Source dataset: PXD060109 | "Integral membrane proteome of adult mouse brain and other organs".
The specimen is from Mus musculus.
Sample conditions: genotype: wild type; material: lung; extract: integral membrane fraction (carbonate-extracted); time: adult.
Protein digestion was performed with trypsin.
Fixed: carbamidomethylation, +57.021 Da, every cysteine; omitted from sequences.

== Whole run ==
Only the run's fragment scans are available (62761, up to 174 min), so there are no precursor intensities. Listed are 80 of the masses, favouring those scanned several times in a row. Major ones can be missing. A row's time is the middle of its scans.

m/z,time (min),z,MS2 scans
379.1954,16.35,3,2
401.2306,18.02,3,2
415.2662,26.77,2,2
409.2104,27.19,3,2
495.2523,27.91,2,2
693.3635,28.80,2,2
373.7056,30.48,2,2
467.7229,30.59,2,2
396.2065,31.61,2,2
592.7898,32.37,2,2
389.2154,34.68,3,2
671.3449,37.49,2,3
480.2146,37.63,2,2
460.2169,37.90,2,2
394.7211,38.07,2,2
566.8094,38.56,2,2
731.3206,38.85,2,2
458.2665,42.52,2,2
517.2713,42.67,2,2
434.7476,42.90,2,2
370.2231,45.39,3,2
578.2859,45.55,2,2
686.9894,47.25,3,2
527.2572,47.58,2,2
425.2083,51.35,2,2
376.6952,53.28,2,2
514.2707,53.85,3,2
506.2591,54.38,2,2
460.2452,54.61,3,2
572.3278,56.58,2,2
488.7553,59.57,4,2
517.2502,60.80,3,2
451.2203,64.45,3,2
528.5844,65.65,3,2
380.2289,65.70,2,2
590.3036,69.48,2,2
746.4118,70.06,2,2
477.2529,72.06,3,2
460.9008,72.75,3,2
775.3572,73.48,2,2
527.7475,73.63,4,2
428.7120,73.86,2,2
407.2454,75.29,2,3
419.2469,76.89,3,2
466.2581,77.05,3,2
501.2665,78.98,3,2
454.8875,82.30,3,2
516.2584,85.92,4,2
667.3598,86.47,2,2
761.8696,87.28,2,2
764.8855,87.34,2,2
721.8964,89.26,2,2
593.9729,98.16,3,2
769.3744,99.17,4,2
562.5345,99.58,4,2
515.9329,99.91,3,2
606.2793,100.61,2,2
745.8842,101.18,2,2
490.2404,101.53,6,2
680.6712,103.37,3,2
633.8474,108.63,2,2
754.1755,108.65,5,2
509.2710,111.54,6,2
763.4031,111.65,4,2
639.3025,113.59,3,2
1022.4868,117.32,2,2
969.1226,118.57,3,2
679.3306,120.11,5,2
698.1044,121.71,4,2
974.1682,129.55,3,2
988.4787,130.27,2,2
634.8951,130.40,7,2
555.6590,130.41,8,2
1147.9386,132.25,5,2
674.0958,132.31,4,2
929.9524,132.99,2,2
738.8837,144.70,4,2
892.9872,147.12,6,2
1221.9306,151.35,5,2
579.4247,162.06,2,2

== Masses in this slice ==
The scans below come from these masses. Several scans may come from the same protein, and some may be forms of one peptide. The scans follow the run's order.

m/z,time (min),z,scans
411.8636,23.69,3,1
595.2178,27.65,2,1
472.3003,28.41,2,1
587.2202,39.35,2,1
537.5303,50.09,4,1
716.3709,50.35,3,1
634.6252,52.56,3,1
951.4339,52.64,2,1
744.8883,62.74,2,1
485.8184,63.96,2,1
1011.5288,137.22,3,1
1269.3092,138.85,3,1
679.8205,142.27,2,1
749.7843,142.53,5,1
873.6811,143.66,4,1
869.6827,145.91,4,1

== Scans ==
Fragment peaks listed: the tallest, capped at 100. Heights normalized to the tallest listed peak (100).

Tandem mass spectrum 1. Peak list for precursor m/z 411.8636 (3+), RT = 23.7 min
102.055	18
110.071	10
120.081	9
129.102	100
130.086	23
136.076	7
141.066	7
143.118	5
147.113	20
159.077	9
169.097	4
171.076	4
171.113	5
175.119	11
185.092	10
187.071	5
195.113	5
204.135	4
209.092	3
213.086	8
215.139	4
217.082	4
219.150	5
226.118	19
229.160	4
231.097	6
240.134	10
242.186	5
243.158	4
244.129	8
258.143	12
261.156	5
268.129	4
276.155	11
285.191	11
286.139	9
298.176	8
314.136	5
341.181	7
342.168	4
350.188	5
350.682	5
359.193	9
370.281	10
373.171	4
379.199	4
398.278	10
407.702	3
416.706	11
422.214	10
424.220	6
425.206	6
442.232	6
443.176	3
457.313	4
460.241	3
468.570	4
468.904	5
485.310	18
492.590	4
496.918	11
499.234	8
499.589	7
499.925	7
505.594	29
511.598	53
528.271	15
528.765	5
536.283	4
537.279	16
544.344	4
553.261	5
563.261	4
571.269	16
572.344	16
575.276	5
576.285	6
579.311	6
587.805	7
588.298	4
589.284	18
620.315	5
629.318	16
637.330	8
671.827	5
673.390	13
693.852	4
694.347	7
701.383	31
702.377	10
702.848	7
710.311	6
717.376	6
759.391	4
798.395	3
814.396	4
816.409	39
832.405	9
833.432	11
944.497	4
Suggested sequence: no reliable match

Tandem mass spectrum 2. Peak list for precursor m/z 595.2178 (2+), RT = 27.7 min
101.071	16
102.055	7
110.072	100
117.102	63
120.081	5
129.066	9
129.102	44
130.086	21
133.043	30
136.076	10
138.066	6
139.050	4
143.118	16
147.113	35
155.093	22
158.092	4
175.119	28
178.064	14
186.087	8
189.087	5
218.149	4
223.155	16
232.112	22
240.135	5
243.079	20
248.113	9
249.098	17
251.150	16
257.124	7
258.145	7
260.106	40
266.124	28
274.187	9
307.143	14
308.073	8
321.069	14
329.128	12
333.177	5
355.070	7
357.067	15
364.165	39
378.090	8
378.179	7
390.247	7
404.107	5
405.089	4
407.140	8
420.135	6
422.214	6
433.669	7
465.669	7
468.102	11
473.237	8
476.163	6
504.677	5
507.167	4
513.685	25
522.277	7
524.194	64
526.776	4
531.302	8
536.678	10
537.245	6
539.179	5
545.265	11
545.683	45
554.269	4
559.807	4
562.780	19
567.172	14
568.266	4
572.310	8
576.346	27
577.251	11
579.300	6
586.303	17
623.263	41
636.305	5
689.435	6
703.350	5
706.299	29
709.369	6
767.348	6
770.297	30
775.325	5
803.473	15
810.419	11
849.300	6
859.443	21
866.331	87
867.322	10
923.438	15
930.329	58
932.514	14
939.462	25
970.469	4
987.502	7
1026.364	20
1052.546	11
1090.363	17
Suggested sequence: VCCM(ox)VCGCK
Certainty: confident
From: Sodium-dependent phosphate transport protein 2B (Slc34a2, Q9DBP0)
What each peak is: 129.102 [y(1)-H2O], 130.086 [y(1)-NH3], 133.043 [imm. C(cam)], 147.113 [y(1)], 232.112 [a(2)], 260.106 [b(2)], 307.143 [y(2)], 364.165 [y(3)], 378.090 [int. CGC], 407.140 [int. CM(ox)V], 420.135 [b(3)], 433.669 [y(7)-CH4SO(2+)], 465.669 [y(7)(2+)], 468.102 [int. CCM(ox)], 507.167 [y(4)-NH3], 513.685 [y(8)-CH4SO(2+)], 524.194 [y(4)], 539.179 [a(4)], 545.683 [y(8)(2+)], 567.172 [b(4)], 623.263 [y(5)], 706.299 [y(6)-CH4SO], 770.297 [y(6)], 866.331 [y(7)-CH4SO], 930.329 [y(7)], 1026.364 [y(8)-CH4SO], 1090.363 [y(8)]

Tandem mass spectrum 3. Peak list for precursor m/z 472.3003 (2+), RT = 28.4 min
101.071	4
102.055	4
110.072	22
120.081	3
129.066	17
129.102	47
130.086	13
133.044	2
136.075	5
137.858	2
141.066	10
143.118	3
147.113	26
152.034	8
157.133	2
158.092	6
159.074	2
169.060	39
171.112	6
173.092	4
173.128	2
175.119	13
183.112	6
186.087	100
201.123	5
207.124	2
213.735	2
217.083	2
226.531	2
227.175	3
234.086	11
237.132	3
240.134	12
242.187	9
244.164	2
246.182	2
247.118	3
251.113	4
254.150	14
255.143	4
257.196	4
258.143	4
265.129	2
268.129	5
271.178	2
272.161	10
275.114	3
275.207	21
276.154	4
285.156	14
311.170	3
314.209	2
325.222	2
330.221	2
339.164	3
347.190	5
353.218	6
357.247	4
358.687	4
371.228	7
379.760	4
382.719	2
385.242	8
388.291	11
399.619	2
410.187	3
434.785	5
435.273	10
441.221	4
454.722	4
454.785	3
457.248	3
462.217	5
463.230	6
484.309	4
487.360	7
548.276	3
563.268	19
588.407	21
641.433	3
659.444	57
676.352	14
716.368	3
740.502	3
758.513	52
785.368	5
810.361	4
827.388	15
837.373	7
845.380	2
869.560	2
Suggested sequence: GQVATVIKK
Certainty: confident
From: Sodium-dependent phosphate transport protein 2B (Slc34a2, Q9DBP0)
What each peak is: 101.071 [imm. Q], 129.102 [y(1)-H2O], 130.086 [y(1)-NH3], 143.118 [int. VA-CO], 147.113 [y(1)], 158.092 [a(2)], 169.060 [b(2)-NH3], 171.112 [int. VA], 173.092 [int. AT], 173.128 [int. TV-CO], 183.112 [int. TV-H2O], 186.087 [b(2)], 201.123 [int. TV], 242.187 [int. IK], 254.150 [int. VAT-H2O], 257.196 [y(2)-H2O], 268.129 [b(3)-NH3], 272.161 [int. VAT], 275.207 [y(2)], 285.156 [b(3)], 314.209 [int. TVI], 339.164 [b(4)-NH3], 371.228 [int. VATV], 379.760 [y(7)(2+)], 385.242 [int. ATVI], 388.291 [y(3)], 434.785 [y(8)-H2O(2+)], 435.273 [y(8)-NH3(2+)], 487.360 [y(4)], 588.407 [y(5)], 641.433 [y(6)-H2O], 659.444 [y(6)], 740.502 [y(7)-H2O], 758.513 [y(7)]

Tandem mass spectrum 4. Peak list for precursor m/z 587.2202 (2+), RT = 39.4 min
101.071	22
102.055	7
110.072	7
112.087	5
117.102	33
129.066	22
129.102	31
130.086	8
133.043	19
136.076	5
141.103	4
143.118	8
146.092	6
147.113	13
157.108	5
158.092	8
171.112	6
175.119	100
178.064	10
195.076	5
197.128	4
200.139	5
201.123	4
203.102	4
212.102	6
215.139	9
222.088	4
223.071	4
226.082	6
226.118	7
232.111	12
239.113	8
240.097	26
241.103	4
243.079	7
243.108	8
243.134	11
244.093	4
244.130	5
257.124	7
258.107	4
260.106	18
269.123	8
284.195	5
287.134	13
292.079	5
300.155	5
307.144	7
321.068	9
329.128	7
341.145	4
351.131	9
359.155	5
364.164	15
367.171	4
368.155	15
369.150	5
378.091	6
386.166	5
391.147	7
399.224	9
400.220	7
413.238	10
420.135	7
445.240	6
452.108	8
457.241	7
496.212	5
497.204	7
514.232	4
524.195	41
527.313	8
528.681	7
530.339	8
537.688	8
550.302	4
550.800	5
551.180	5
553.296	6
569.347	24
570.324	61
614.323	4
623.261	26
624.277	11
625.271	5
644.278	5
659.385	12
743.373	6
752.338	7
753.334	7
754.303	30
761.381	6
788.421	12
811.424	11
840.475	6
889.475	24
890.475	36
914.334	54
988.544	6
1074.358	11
Relative to scan 2, this peptide measures about 16.00 Da lighter. Recurring here: scan 2's b(2), b(3), y(1), y(2), y(3), y(4) and y(5). Shifted by that mass, divided by the ion's charge: that scan's b(4) to 551.180, y(6) to 754.303, y(7) to 914.334, y(8) to 1074.358, y(8)(2+) to 537.688.
Suggested sequence: VCCMVCGCK
Certainty: confident
From: Sodium-dependent phosphate transport protein 2B (Slc34a2, Q9DBP0)
What each peak is: 129.102 [y(1)-H2O], 130.086 [y(1)-NH3], 133.043 [imm. C(cam)], 147.113 [y(1)], 232.111 [a(2)], 260.106 [b(2)], 307.144 [y(2)], 364.164 [y(3)], 378.091 [int. CGC], 391.147 [int. CMV], 420.135 [b(3)], 452.108 [int. CCM], 524.195 [y(4)], 537.688 [y(8)(2+)], 551.180 [b(4)], 623.261 [y(5)], 754.303 [y(6)], 914.334 [y(7)], 1074.358 [y(8)]
Likely also present: QQQEQQVTEENLRK (3+, m/z 586.63): 257.124 [b(2)], 530.339 [y(4)], 659.385 [y(5)], 788.421 [y(6)], 889.475 [y(7)], 988.544 [y(8)]

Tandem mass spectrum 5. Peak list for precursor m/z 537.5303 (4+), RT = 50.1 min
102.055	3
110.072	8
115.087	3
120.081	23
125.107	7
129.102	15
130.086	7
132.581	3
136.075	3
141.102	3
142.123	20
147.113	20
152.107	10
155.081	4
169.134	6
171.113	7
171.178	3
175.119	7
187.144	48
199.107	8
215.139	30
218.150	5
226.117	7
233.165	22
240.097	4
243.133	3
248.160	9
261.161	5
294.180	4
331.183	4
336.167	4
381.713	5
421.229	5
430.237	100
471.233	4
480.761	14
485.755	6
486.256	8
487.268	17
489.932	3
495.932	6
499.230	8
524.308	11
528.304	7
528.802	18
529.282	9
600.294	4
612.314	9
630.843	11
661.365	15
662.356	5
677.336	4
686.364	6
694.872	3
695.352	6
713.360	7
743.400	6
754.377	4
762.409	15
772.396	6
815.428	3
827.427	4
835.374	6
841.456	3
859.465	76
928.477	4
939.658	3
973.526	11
Suggested sequence: FIEGASGPQSSIPAKDKEASK
Certainty: fairly confident
From: Sodium-dependent phosphate transport protein 2B (Slc34a2, Q9DBP0)
What each peak is: 102.055 [imm. E], 120.081 [imm. F], 129.102 [y(1)-H2O], 130.086 [y(1)-NH3], 147.113 [y(1)], 155.081 [int. GP], 215.139 [int. IE-CO], 226.117 [int. PQ], 233.165 [a(2)], 243.133 [int. IE], 261.161 [b(2)], 430.237 [y(8)-NH3(2+)], 487.268 [y(9)(2+)], 495.932 [y(14)(3+)], 630.843 [y(12)(2+)], 677.336 [y(6)], 686.364 [y(13)-NH3(2+)], 694.872 [y(13)(2+)], 743.400 [y(14)(2+)], 815.428 [y(16)(2+)], 859.465 [y(8)-NH3], 973.526 [y(9)]

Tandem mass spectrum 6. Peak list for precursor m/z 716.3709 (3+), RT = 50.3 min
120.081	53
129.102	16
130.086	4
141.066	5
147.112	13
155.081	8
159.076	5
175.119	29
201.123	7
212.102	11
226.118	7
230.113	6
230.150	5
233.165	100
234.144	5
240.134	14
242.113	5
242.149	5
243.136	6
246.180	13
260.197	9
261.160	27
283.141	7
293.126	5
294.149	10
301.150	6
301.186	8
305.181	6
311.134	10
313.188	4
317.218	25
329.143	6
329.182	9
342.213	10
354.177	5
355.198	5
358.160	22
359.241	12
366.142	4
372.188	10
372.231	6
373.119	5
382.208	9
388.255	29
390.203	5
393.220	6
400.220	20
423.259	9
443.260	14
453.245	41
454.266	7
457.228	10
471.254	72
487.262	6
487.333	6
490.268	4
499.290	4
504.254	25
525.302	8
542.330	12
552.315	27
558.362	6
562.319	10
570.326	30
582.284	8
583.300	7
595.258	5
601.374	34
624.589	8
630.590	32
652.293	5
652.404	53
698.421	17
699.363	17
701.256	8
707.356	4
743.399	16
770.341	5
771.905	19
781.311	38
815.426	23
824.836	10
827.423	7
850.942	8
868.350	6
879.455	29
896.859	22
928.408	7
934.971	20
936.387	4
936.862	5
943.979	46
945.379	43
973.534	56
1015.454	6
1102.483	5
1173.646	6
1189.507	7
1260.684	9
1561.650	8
Same neutral mass as scan 5, at another charge and at about the same time. Shared peaks include scan 5's b(2), y(1), y(9), y(9)(2+), y(14)(2+) and y(16)(2+).
Suggested sequence: FIEGASGPQSSIPAKDKEASK
Certainty: confident
From: Sodium-dependent phosphate transport protein 2B (Slc34a2, Q9DBP0)
What each peak is: 120.081 [imm. F], 129.102 [y(1)-H2O], 130.086 [y(1)-NH3], 147.112 [y(1)], 233.165 [a(2)], 234.144 [y(2)], 242.113 [int. SGP], 261.160 [b(2)], 283.141 [int. GPQ], 305.181 [y(3)], 329.182 [int. KEA], 372.188 [b(3)-H2O], 390.203 [b(3)], 443.260 [int. AKDK], 487.262 [y(9)(2+)], 562.319 [y(5)], 743.399 [y(14)(2+)], 771.905 [y(15)(2+)], 815.426 [y(16)(2+)], 850.942 [y(17)(2+)], 879.455 [y(18)(2+)], 934.971 [y(19)-H2O(2+)], 943.979 [y(19)(2+)], 973.534 [y(9)], 1173.646 [y(11)], 1260.684 [y(12)]

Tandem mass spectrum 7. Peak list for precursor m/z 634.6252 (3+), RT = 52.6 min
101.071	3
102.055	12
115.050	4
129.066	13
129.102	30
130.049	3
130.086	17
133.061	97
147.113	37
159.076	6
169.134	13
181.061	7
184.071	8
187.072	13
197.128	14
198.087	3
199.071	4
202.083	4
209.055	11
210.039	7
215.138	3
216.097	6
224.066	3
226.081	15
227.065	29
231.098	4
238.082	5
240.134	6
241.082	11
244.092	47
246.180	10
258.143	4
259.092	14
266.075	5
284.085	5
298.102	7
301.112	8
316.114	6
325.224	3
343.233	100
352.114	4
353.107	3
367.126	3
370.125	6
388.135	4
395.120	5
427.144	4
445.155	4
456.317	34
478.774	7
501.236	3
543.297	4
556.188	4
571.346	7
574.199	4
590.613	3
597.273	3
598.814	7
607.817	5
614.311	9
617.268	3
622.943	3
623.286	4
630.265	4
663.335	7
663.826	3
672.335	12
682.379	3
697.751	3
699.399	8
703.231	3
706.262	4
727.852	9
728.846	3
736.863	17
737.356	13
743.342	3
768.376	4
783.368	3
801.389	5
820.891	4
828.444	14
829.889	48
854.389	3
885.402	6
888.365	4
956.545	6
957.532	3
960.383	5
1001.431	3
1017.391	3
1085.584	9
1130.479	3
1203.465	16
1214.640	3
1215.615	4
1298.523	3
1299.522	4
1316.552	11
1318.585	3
Suggested sequence: DQGEEEEEKEQDIPVK
Certainty: confident
From: Sodium-dependent phosphate transport protein 2B (Slc34a2, Q9DBP0)
What each peak is: 101.071 [imm. Q], 102.055 [imm. E], 129.102 [y(1)-H2O], 130.086 [y(1)-NH3], 147.113 [y(1)], 159.076 [int. GE-CO], 169.134 [int. PV-CO], 187.072 [int. GE], 197.128 [int. PV], 216.097 [a(2)], 226.081 [b(2)-H2O], 227.065 [b(2)-NH3], 231.098 [int. EE-CO], 240.134 [int. EK-H2O], 241.082 [int. EE-H2O], 244.092 [b(2)], 246.180 [y(2)], 258.143 [int. EK], 259.092 [int. EE], 284.085 [b(3)-NH3], 298.102 [int. GEE-H2O], 301.112 [b(3)], 316.114 [int. GEE], 325.224 [y(3)-H2O], 343.233 [y(3)], 370.125 [int. EEE-H2O], 388.135 [int. EEE], 445.155 [int. GEEE], 456.317 [y(4)], 478.774 [y(8)(2+)], 543.297 [y(9)(2+)], 571.346 [y(5)], 598.814 [y(10)-H2O(2+)], 607.817 [y(10)(2+)], 663.335 [y(11)-H2O(2+)], 663.826 [y(11)-NH3(2+)], 672.335 [y(11)(2+)], 682.379 [y(6)-NH3], 699.399 [y(6)], 727.852 [y(12)-H2O(2+)], 736.863 [y(12)(2+)], 801.389 [y(13)(2+)], 820.891 [y(14)-H2O(2+)], 828.444 [y(7)], 829.889 [y(14)(2+)], 885.402 [y(15)-NH3(2+)], 956.545 [y(8)], 1085.584 [y(9)], 1203.465 [b(10)], 1214.640 [y(10)]

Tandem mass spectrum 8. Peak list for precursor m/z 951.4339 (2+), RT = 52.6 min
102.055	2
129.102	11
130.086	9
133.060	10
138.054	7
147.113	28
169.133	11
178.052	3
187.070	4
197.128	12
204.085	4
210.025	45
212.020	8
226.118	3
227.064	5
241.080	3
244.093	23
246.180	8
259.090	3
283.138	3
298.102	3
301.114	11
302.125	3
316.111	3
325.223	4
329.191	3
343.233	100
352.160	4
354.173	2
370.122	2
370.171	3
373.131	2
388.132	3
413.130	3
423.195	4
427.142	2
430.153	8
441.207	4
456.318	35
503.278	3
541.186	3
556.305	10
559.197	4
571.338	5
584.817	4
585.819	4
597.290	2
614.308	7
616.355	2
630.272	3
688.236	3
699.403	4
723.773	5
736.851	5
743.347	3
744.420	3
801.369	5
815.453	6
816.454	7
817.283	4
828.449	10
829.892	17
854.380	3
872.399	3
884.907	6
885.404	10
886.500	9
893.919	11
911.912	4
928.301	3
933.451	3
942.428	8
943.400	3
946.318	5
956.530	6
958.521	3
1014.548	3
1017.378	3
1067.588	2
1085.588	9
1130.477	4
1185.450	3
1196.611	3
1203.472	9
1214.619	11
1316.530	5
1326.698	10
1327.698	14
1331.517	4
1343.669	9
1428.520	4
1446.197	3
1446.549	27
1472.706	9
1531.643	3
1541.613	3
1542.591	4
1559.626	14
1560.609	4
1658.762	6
The same neutral mass as scan 7, at another charge and at about the same time. The peaks in common include scan 7's y(5), y(6), y(7), y(8), y(9), y(10), y(12)(2+) and y(14)(2+).
Suggested sequence: DQGEEEEEKEQDIPVK
Certainty: confident
From: Sodium-dependent phosphate transport protein 2B (Slc34a2, Q9DBP0)
What each peak is: 102.055 [imm. E], 129.102 [y(1)-H2O], 130.086 [y(1)-NH3], 147.113 [y(1)], 169.133 [int. PV-CO], 187.070 [int. GE], 197.128 [int. PV], 227.064 [b(2)-NH3], 241.080 [int. EE-H2O], 244.093 [b(2)], 246.180 [y(2)], 259.090 [int. EE], 298.102 [int. GEE-H2O], 301.114 [b(3)], 316.111 [int. GEE], 325.223 [y(3)-H2O], 343.233 [y(3)], 370.122 [int. EEE-H2O], 373.131 [int. EQD], 388.132 [int. EEE], 413.130 [b(4)-NH3], 430.153 [b(4)], 456.318 [y(4)], 541.186 [b(5)-H2O], 559.197 [b(5)], 571.338 [y(5)], 688.236 [b(6)], 699.403 [y(6)], 723.773 [b(12)(2+)], 736.851 [y(12)(2+)], 801.369 [y(13)(2+)], 817.283 [b(7)], 828.449 [y(7)], 829.892 [y(14)(2+)], 884.907 [y(15)-H2O(2+)], 885.404 [y(15)-NH3(2+)], 893.919 [y(15)(2+)], 928.301 [b(8)-H2O], 942.428 [parent-H2O(2+)], 946.318 [b(8)], 956.530 [y(8)], 1067.588 [y(9)-H2O], 1085.588 [y(9)], 1185.450 [b(10)-H2O], 1196.611 [y(10)-H2O], 1203.472 [b(10)], 1214.619 [y(10)], 1331.517 [b(11)], 1343.669 [y(11)], 1428.520 [b(12)-H2O], 1446.549 [b(12)], 1472.706 [y(12)], 1531.643 [a(13)], 1541.613 [b(13)-H2O], 1542.591 [b(13)-NH3], 1559.626 [b(13)], 1658.762 [y(14)]

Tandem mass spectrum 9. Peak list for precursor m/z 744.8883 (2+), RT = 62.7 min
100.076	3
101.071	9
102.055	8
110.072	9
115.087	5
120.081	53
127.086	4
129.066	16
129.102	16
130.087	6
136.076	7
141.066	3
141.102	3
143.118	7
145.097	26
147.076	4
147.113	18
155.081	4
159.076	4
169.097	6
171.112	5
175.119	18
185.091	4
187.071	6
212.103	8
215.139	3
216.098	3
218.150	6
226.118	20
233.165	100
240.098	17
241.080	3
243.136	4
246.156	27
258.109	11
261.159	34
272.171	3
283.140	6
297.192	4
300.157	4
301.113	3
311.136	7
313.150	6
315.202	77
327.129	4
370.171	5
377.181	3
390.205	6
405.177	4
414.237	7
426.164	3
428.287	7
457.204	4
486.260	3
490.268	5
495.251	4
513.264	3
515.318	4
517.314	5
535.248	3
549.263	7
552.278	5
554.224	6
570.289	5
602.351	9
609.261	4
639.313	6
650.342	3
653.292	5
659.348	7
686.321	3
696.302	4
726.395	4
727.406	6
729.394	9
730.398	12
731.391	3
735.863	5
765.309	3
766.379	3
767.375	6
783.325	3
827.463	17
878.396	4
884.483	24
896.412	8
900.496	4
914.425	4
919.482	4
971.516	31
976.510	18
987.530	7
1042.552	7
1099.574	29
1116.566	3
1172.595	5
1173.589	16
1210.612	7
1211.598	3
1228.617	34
Compared with scan 6, this peptide measures about 658.33 Da lighter. The peaks in common include scan 6's b(2), b(3) and y(1). Shifted by that mass, divided by the ion's charge: that scan's y(9) to 315.202 (y(3) here), y(11) to 515.318 (y(5) here), y(12) to 602.351 (y(6) here), y(14)(2+) to 414.237 (y(8)(2+) here), y(16)(2+) to 486.260 (y(10)(2+) here).
Suggested sequence: FIEGASGPQSSIPAK
Certainty: confident
From: Sodium-dependent phosphate transport protein 2B (Slc34a2, Q9DBP0)
What each peak is: 101.071 [imm. Q], 102.055 [imm. E], 120.081 [imm. F], 127.086 [int. GP-CO], 129.066 [int. GA], 129.102 [y(1)-H2O], 130.087 [y(1)-NH3], 141.066 [int. AS-H2O], 141.102 [int. PA-CO], 147.113 [y(1)], 155.081 [int. GP], 159.076 [int. AS], 169.097 [int. PA], 187.071 [int. EG], 215.139 [int. IE-CO], 216.098 [int. QS], 218.150 [y(2)], 226.118 [int. PQ], 233.165 [a(2)], 240.098 [int. EGA-H2O], 243.136 [int. IE], 258.109 [int. EGA], 261.159 [b(2)], 283.140 [int. GPQ], 297.192 [y(3)-H2O], 300.157 [int. IEG], 313.150 [int. PQS], 315.202 [y(3)], 370.171 [int. SGPQ], 390.205 [b(3)], 414.237 [y(8)(2+)], 428.287 [y(4)], 486.260 [y(10)(2+)], 513.264 [y(11)-NH3(2+)], 515.318 [y(5)], 602.351 [y(6)], 827.463 [y(8)], 884.483 [y(9)], 971.516 [y(10)], 1042.552 [y(11)], 1099.574 [y(12)], 1210.612 [y(13)-H2O], 1211.598 [y(13)-NH3], 1228.617 [y(13)]

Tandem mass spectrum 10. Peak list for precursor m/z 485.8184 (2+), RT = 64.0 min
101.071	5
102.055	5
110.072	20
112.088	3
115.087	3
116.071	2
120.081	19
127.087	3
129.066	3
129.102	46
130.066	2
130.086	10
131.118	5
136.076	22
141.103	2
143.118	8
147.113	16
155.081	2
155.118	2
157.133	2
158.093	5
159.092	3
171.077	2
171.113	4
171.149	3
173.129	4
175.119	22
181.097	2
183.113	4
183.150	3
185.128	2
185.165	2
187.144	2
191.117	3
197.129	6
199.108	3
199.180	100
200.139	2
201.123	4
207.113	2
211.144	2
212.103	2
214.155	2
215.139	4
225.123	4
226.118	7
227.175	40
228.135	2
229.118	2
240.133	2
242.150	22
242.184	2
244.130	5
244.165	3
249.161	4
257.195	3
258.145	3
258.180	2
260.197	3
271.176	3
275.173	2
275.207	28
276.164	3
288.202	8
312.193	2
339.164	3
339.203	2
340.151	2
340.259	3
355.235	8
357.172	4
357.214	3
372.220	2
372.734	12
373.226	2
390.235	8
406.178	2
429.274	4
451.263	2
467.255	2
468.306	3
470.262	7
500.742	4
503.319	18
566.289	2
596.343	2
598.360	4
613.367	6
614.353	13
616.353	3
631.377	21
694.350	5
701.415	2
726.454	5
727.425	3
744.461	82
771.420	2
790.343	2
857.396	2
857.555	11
Suggested sequence: LIIQLDKK
Certainty: confident
From: Sodium-dependent phosphate transport protein 2B (Slc34a2, Q9DBP0)
What each peak is: 101.071 [imm. Q], 129.102 [y(1)-H2O], 130.086 [y(1)-NH3], 147.113 [y(1)], 199.180 [a(2)], 201.123 [int. LD-CO], 214.155 [int. IQ-CO], 227.175 [b(2)], 229.118 [int. LD], 242.150 [int. IQ], 244.130 [int. DK], 257.195 [y(2)-H2O], 258.180 [y(2)-NH3], 275.207 [y(2)], 340.259 [b(3)], 355.235 [int. IIQ], 357.214 [int. LDK], 372.220 [y(3)-H2O], 372.734 [y(6)(2+)], 390.235 [y(3)], 429.274 [y(7)(2+)], 470.262 [int. IQLD], 503.319 [y(4)], 613.367 [y(5)-H2O], 614.353 [y(5)-NH3], 631.377 [y(5)], 726.454 [y(6)-H2O], 744.461 [y(6)]

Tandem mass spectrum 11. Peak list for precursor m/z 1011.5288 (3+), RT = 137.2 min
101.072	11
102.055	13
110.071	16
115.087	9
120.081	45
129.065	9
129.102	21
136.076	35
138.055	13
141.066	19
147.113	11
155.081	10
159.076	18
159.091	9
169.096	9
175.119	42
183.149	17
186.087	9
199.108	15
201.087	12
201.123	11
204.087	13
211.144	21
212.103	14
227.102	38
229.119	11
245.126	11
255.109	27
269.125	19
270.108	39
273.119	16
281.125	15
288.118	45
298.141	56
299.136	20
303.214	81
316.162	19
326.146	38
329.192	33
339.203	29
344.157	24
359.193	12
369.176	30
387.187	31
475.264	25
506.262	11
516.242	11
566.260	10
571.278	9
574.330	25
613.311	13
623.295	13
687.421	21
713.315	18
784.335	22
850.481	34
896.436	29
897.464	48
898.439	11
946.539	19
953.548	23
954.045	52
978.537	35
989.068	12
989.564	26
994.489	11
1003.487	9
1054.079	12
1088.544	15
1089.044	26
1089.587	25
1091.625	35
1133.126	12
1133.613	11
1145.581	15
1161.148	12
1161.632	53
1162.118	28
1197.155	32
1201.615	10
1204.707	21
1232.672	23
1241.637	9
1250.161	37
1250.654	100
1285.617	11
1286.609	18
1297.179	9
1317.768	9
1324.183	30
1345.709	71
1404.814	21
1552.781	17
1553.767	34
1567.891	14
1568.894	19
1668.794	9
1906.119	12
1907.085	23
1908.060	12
Suggested sequence: AGGSAPEAAGSAEAPLQYSLLLQYLVGDKR
Certainty: confident
From: Mitochondrial import inner membrane translocase subunit Tim22 (Timm22, Q9CQ85)
What each peak is: 101.072 [a(2)], 102.055 [imm. E], 129.065 [b(2)], 136.076 [imm. Y], 175.119 [y(1)], 186.087 [b(3)], 245.126 [a(4)], 255.109 [b(4)-H2O], 270.108 [int. SAE-H2O], 273.119 [b(4)], 288.118 [int. SAE], 298.141 [int. APE], 303.214 [y(2)], 316.162 [a(5)], 326.146 [b(5)-H2O], 339.203 [int. PLQ], 344.157 [b(5)], 369.176 [int. APEA], 475.264 [y(4)], 574.330 [y(5)], 687.421 [y(6)], 850.481 [y(7)], 953.548 [y(16)(2+)], 954.045 [y(16)(2+) iso1], 978.537 [y(8)], 989.068 [y(17)(2+)], 989.564 [y(17)(2+) iso1], 1091.625 [y(9)], 1161.148 [y(21)(2+)], 1204.707 [y(10)], 1317.768 [y(11)], 1404.814 [y(12)], 1567.891 [y(13)], 1568.894 [y(13) iso1]

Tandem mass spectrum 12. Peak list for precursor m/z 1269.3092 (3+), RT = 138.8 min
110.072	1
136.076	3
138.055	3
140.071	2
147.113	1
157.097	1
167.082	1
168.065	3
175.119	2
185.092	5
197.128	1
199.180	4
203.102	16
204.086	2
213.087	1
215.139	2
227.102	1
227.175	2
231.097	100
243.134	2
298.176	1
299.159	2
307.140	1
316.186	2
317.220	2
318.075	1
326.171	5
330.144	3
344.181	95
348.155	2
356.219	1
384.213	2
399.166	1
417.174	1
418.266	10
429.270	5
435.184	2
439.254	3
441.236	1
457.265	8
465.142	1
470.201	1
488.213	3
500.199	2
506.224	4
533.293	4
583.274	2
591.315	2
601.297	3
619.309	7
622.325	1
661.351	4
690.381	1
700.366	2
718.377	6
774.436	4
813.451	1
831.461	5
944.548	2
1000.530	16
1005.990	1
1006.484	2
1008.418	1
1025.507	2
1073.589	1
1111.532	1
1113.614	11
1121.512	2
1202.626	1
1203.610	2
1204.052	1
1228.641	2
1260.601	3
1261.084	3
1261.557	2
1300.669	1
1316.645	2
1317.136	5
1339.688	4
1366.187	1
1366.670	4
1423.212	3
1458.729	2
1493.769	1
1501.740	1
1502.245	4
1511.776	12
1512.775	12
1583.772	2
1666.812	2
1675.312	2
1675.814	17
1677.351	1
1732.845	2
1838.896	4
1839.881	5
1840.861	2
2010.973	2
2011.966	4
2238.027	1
Suggested sequence: TELLPSYSALVLIEEHPEGTDPWDLPELQDTGIK
Certainty: confident
From: Sodium-dependent phosphate transport protein 2B (Slc34a2, Q9DBP0)
What each peak is: 110.072 [imm. H], 136.076 [imm. Y], 147.113 [y(1)], 157.097 [int. PS-CO], 167.082 [int. PS-H2O], 185.092 [int. PS], 199.180 [int. LL-CO], 203.102 [a(2)], 213.087 [b(2)-H2O], 215.139 [int. EL-CO], 227.102 [int. PE], 227.175 [int. LL], 231.097 [b(2)], 243.134 [int. EL], 298.176 [int. LPS], 316.186 [a(3)], 317.220 [y(3)], 326.171 [b(3)-H2O], 330.144 [int. PSY-H2O], 344.181 [b(3)], 348.155 [int. PSY], 356.219 [int. ELL], 399.166 [int. DPW], 418.266 [y(4)], 429.270 [a(4)], 435.184 [int. PSYS], 439.254 [b(4)-H2O], 457.265 [b(4)], 500.199 [int. PEGTD], 506.224 [int. PSYSA], 533.293 [y(5)], 583.274 [int. PELQD], 619.309 [int. PSYSAL], 661.351 [y(6)], 774.436 [y(7)], 1000.530 [y(9)], 1005.990 [y(18)(2+)], 1006.484 [y(18)(2+) iso1], 1113.614 [y(10)], 1228.641 [y(11)], 1316.645 [y(23)(2+)], 1317.136 [y(23)(2+) iso1], 1366.187 [y(24)(2+)], 1493.769 [y(13)-H2O], 1501.740 [y(27)(2+)], 1502.245 [y(27)(2+) iso1], 1511.776 [y(13)], 1512.775 [y(13) iso1], 1666.812 [y(30)-NH3(2+)], 1675.312 [y(30)(2+)], 2010.973 [y(18)], 2011.966 [y(18) iso1]

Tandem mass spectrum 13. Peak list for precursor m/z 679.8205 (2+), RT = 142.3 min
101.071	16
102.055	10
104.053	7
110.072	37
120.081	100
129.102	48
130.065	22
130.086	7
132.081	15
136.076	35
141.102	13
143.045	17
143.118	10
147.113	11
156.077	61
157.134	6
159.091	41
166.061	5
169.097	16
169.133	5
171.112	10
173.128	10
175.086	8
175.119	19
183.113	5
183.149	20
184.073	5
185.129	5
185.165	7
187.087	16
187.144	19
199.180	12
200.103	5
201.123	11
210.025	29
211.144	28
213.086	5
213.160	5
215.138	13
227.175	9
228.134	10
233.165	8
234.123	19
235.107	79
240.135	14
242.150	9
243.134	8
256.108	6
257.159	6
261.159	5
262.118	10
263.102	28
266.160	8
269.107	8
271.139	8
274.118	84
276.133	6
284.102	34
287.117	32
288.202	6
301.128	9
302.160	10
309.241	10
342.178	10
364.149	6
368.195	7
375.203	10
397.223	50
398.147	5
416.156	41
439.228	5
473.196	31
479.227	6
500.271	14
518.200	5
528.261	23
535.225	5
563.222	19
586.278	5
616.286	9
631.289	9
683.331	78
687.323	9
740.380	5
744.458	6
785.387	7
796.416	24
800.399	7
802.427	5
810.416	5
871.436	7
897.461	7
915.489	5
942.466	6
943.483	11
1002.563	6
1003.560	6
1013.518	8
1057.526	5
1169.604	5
Suggested sequence: DWNFLPLWMH
Certainty: confident
From: Sodium-dependent phosphate transport protein 2B (Slc34a2, Q9DBP0)
What each peak is: 104.053 [imm. M], 110.072 [imm. H], 120.081 [imm. F], 156.077 [y(1)], 159.091 [imm. W], 269.107 [y(2)-H2O], 274.118 [a(2)], 284.102 [b(2)-H2O], 287.117 [y(2)], 375.203 [int. NFL], 397.223 [int. PLW], 398.147 [b(3)-H2O], 416.156 [b(3)], 473.196 [y(3)], 528.261 [int. PLWM], 535.225 [a(4)], 563.222 [b(4)], 586.278 [y(4)], 683.331 [y(5)], 796.416 [y(6)], 943.483 [y(7)], 1057.526 [y(8)]

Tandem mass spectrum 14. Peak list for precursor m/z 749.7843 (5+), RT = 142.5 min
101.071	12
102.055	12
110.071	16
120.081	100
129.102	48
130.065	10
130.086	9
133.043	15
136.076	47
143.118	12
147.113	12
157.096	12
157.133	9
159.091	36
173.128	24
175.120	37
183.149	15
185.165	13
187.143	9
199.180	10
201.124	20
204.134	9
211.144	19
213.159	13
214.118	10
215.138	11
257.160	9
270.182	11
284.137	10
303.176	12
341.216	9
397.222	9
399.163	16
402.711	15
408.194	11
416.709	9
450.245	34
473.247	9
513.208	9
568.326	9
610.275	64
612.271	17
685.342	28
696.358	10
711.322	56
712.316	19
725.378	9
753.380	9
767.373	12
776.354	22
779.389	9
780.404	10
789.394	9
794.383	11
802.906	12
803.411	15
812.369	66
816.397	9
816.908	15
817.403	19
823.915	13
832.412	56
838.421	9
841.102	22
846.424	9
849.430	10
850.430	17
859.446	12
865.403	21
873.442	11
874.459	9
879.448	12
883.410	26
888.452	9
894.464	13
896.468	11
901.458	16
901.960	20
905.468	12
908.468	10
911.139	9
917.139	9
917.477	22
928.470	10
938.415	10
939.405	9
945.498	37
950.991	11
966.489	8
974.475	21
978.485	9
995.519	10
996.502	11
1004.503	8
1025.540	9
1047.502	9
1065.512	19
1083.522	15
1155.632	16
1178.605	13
Suggested sequence: LRDWNFLPLWMHSLKPWDNVISLATTCFQR
Certainty: confident
From: Sodium-dependent phosphate transport protein 2B (Slc34a2, Q9DBP0)
What each peak is: 101.071 [imm. Q], 110.071 [imm. H], 120.081 [imm. F], 133.043 [imm. C(cam)], 159.091 [imm. W], 173.128 [int. SL-CO], 175.120 [y(1)], 183.149 [int. LP-CO], 185.165 [int. VI-CO], 201.124 [int. SL], 211.144 [int. LP], 213.159 [int. VI], 214.118 [int. NV], 284.137 [int. PW], 303.176 [y(2)], 397.222 [int. PLW], 399.163 [int. PWD], 408.194 [b(6)-NH3(2+)], 416.709 [b(6)(2+)], 450.245 [y(3)], 473.247 [b(7)(2+)], 513.208 [int. PWDN], 610.275 [y(4)], 685.342 [b(5)], 696.358 [y(12)-H2O(2+)], 711.322 [y(5)], 779.389 [b(18)(3+)], 812.369 [y(6)], 817.403 [b(19)(3+)], 832.412 [b(6)], 850.430 [b(20)(3+)], 865.403 [y(7)-H2O], 883.410 [y(7)], 896.468 [b(14)-H2O(2+)], 905.468 [b(14)(2+)], 917.139 [b(22)(3+)], 917.477 [b(22)(3+) iso1], 928.470 [b(7)-NH3], 945.498 [b(7)], 978.485 [y(8)-H2O], 996.502 [y(8)], 1065.512 [y(9)-H2O], 1083.522 [y(9)], 1155.632 [b(9)], 1178.605 [y(10)-H2O]

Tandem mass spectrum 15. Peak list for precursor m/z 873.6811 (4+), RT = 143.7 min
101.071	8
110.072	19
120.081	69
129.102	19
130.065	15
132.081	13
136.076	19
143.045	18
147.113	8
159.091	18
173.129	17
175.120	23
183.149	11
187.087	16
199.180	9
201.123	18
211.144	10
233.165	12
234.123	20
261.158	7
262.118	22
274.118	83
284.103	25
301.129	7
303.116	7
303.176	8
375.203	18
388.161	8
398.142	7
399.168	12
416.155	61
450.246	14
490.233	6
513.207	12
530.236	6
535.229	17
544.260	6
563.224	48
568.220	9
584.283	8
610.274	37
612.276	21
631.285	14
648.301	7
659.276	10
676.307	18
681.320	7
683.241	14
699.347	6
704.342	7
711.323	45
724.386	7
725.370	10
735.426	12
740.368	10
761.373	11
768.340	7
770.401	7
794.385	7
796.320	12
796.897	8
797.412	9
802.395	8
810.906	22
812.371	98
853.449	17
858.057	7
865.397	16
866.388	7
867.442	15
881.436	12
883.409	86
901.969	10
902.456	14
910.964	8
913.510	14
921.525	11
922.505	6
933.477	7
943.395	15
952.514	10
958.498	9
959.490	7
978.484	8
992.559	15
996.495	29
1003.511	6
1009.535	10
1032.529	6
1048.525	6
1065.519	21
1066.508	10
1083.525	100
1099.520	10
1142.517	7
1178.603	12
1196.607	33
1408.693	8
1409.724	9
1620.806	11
Compared with scan 14, the neutral mass is about 253.19 Da lighter. Shared peaks include that scan's y(2), y(3), y(4), y(5), y(6), y(7), y(8) and y(9).
Suggested sequence: DWNFLPLWM(ox)HSLKPWDNVISLATTCFQR
Certainty: confident
From: Sodium-dependent phosphate transport protein 2B (Slc34a2, Q9DBP0)
What each peak is: 101.071 [imm. Q], 110.072 [imm. H], 120.081 [imm. F], 159.091 [imm. W], 173.129 [int. SL-CO], 175.120 [y(1)], 183.149 [int. LP-CO], 201.123 [int. SL], 211.144 [int. LP], 233.165 [int. FL-CO], 234.123 [int. NF-CO], 261.158 [int. FL], 262.118 [int. NF], 274.118 [a(2)], 284.103 [b(2)-H2O], 301.129 [int. WN], 303.176 [y(2)], 375.203 [int. NFL], 388.161 [a(3)], 398.142 [b(3)-H2O], 399.168 [int. PWD], 416.155 [b(3)], 450.246 [y(3)], 490.233 [y(8)-NH3(2+)], 513.207 [int. PWDN], 535.229 [a(4)], 544.260 [int. PLWM(ox)], 563.224 [b(4)], 610.274 [y(4)], 612.276 [int. PWDNV], 659.276 [b(5)-NH3], 676.307 [b(5)], 681.320 [int. PLWM(ox)H], 711.323 [y(5)], 812.371 [y(6)], 865.397 [y(7)-H2O], 866.388 [y(7)-NH3], 883.409 [y(7)], 959.490 [y(16)-H2O(2+)], 978.484 [y(8)-H2O], 996.495 [y(8)], 1065.519 [y(9)-H2O], 1066.508 [y(9)-NH3], 1083.525 [y(9)], 1178.603 [y(10)-H2O], 1196.607 [y(10)], 1408.693 [y(23)(2+)], 1409.724 [y(12)]

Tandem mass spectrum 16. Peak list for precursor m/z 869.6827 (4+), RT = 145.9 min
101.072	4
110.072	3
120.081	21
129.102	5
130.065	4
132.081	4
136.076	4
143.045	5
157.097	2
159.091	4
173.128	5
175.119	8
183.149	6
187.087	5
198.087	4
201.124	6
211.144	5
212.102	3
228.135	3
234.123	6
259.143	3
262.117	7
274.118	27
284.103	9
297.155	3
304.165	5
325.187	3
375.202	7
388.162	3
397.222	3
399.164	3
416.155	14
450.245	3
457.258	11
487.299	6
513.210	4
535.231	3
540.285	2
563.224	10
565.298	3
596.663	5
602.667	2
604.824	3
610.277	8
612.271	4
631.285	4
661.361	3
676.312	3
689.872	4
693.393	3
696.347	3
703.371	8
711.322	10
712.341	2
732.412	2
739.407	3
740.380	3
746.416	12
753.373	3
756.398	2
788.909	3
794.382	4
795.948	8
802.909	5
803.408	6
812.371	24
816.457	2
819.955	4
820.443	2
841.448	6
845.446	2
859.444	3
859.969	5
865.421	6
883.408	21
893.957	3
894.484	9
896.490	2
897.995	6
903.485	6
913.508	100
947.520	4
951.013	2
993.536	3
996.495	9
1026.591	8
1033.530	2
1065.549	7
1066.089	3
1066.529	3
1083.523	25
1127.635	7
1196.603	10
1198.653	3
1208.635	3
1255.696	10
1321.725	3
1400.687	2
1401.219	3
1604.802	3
Relative to scan 15, this peptide measures about 15.99 Da lighter. Shared peaks include that scan's y(3), y(4), y(5), y(6), y(7), y(8), y(9) and y(10).
Suggested sequence: DWNFLPLWMHSLKPWDNVISLATTCFQR
Certainty: fairly confident
From: Sodium-dependent phosphate transport protein 2B (Slc34a2, Q9DBP0)
What each peak is: 101.072 [imm. Q], 110.072 [imm. H], 120.081 [imm. F], 159.091 [imm. W], 175.119 [y(1)], 274.118 [a(2)], 284.103 [b(2)-H2O], 375.202 [int. NFL], 388.162 [a(3)], 397.222 [int. PLW], 399.164 [int. PWD], 416.155 [b(3)], 450.245 [y(3)], 513.210 [int. PWDN], 535.231 [a(4)], 563.224 [b(4)], 610.277 [y(4)], 676.312 [b(5)], 711.322 [y(5)], 812.371 [y(6)], 865.421 [parent-NH3(4+)], 883.408 [y(7)], 996.495 [y(8)], 1083.523 [y(9)], 1196.603 [y(10)]

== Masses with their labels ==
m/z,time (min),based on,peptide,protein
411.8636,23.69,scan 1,unlabelled,-
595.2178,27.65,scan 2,VCCM(ox)VCGCK,Slc34a2
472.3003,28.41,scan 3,GQVATVIKK,Slc34a2
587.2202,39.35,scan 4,VCCMVCGCK,Slc34a2
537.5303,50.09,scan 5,FIEGASGPQSSIPAKDKEASK,Slc34a2
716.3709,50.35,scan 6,FIEGASGPQSSIPAKDKEASK,Slc34a2
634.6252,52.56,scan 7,DQGEEEEEKEQDIPVK,Slc34a2
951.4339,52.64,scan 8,DQGEEEEEKEQDIPVK,Slc34a2
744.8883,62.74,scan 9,FIEGASGPQSSIPAK,Slc34a2
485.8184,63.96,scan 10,LIIQLDKK,Slc34a2
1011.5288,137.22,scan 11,AGGSAPEAAGSAEAPLQYSLLLQYLVGDKR,Timm22
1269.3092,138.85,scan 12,TELLPSYSALVLIEEHPEGTDPWDLPELQDTGIK,Slc34a2
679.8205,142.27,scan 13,DWNFLPLWMH,Slc34a2
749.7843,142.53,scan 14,LRDWNFLPLWMHSLKPWDNVISLATTCFQR,Slc34a2
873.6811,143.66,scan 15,DWNFLPLWM(ox)HSLKPWDNVISLATTCFQR,Slc34a2
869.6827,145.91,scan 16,DWNFLPLWMHSLKPWDNVISLATTCFQR,Slc34a2

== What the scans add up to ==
- Scans 2, 3, 4, 5, 6, 7, 8, 9, 10, 12, 13, 14, 15 and 16: 10 peptides of Sodium-dependent phosphate transport protein 2B (Slc34a2, Q9DBP0). These scans cover residues 17-37, 48-81, 274-281, 393-401, 587-616, 628-636 and 646-661 of its 697 residues.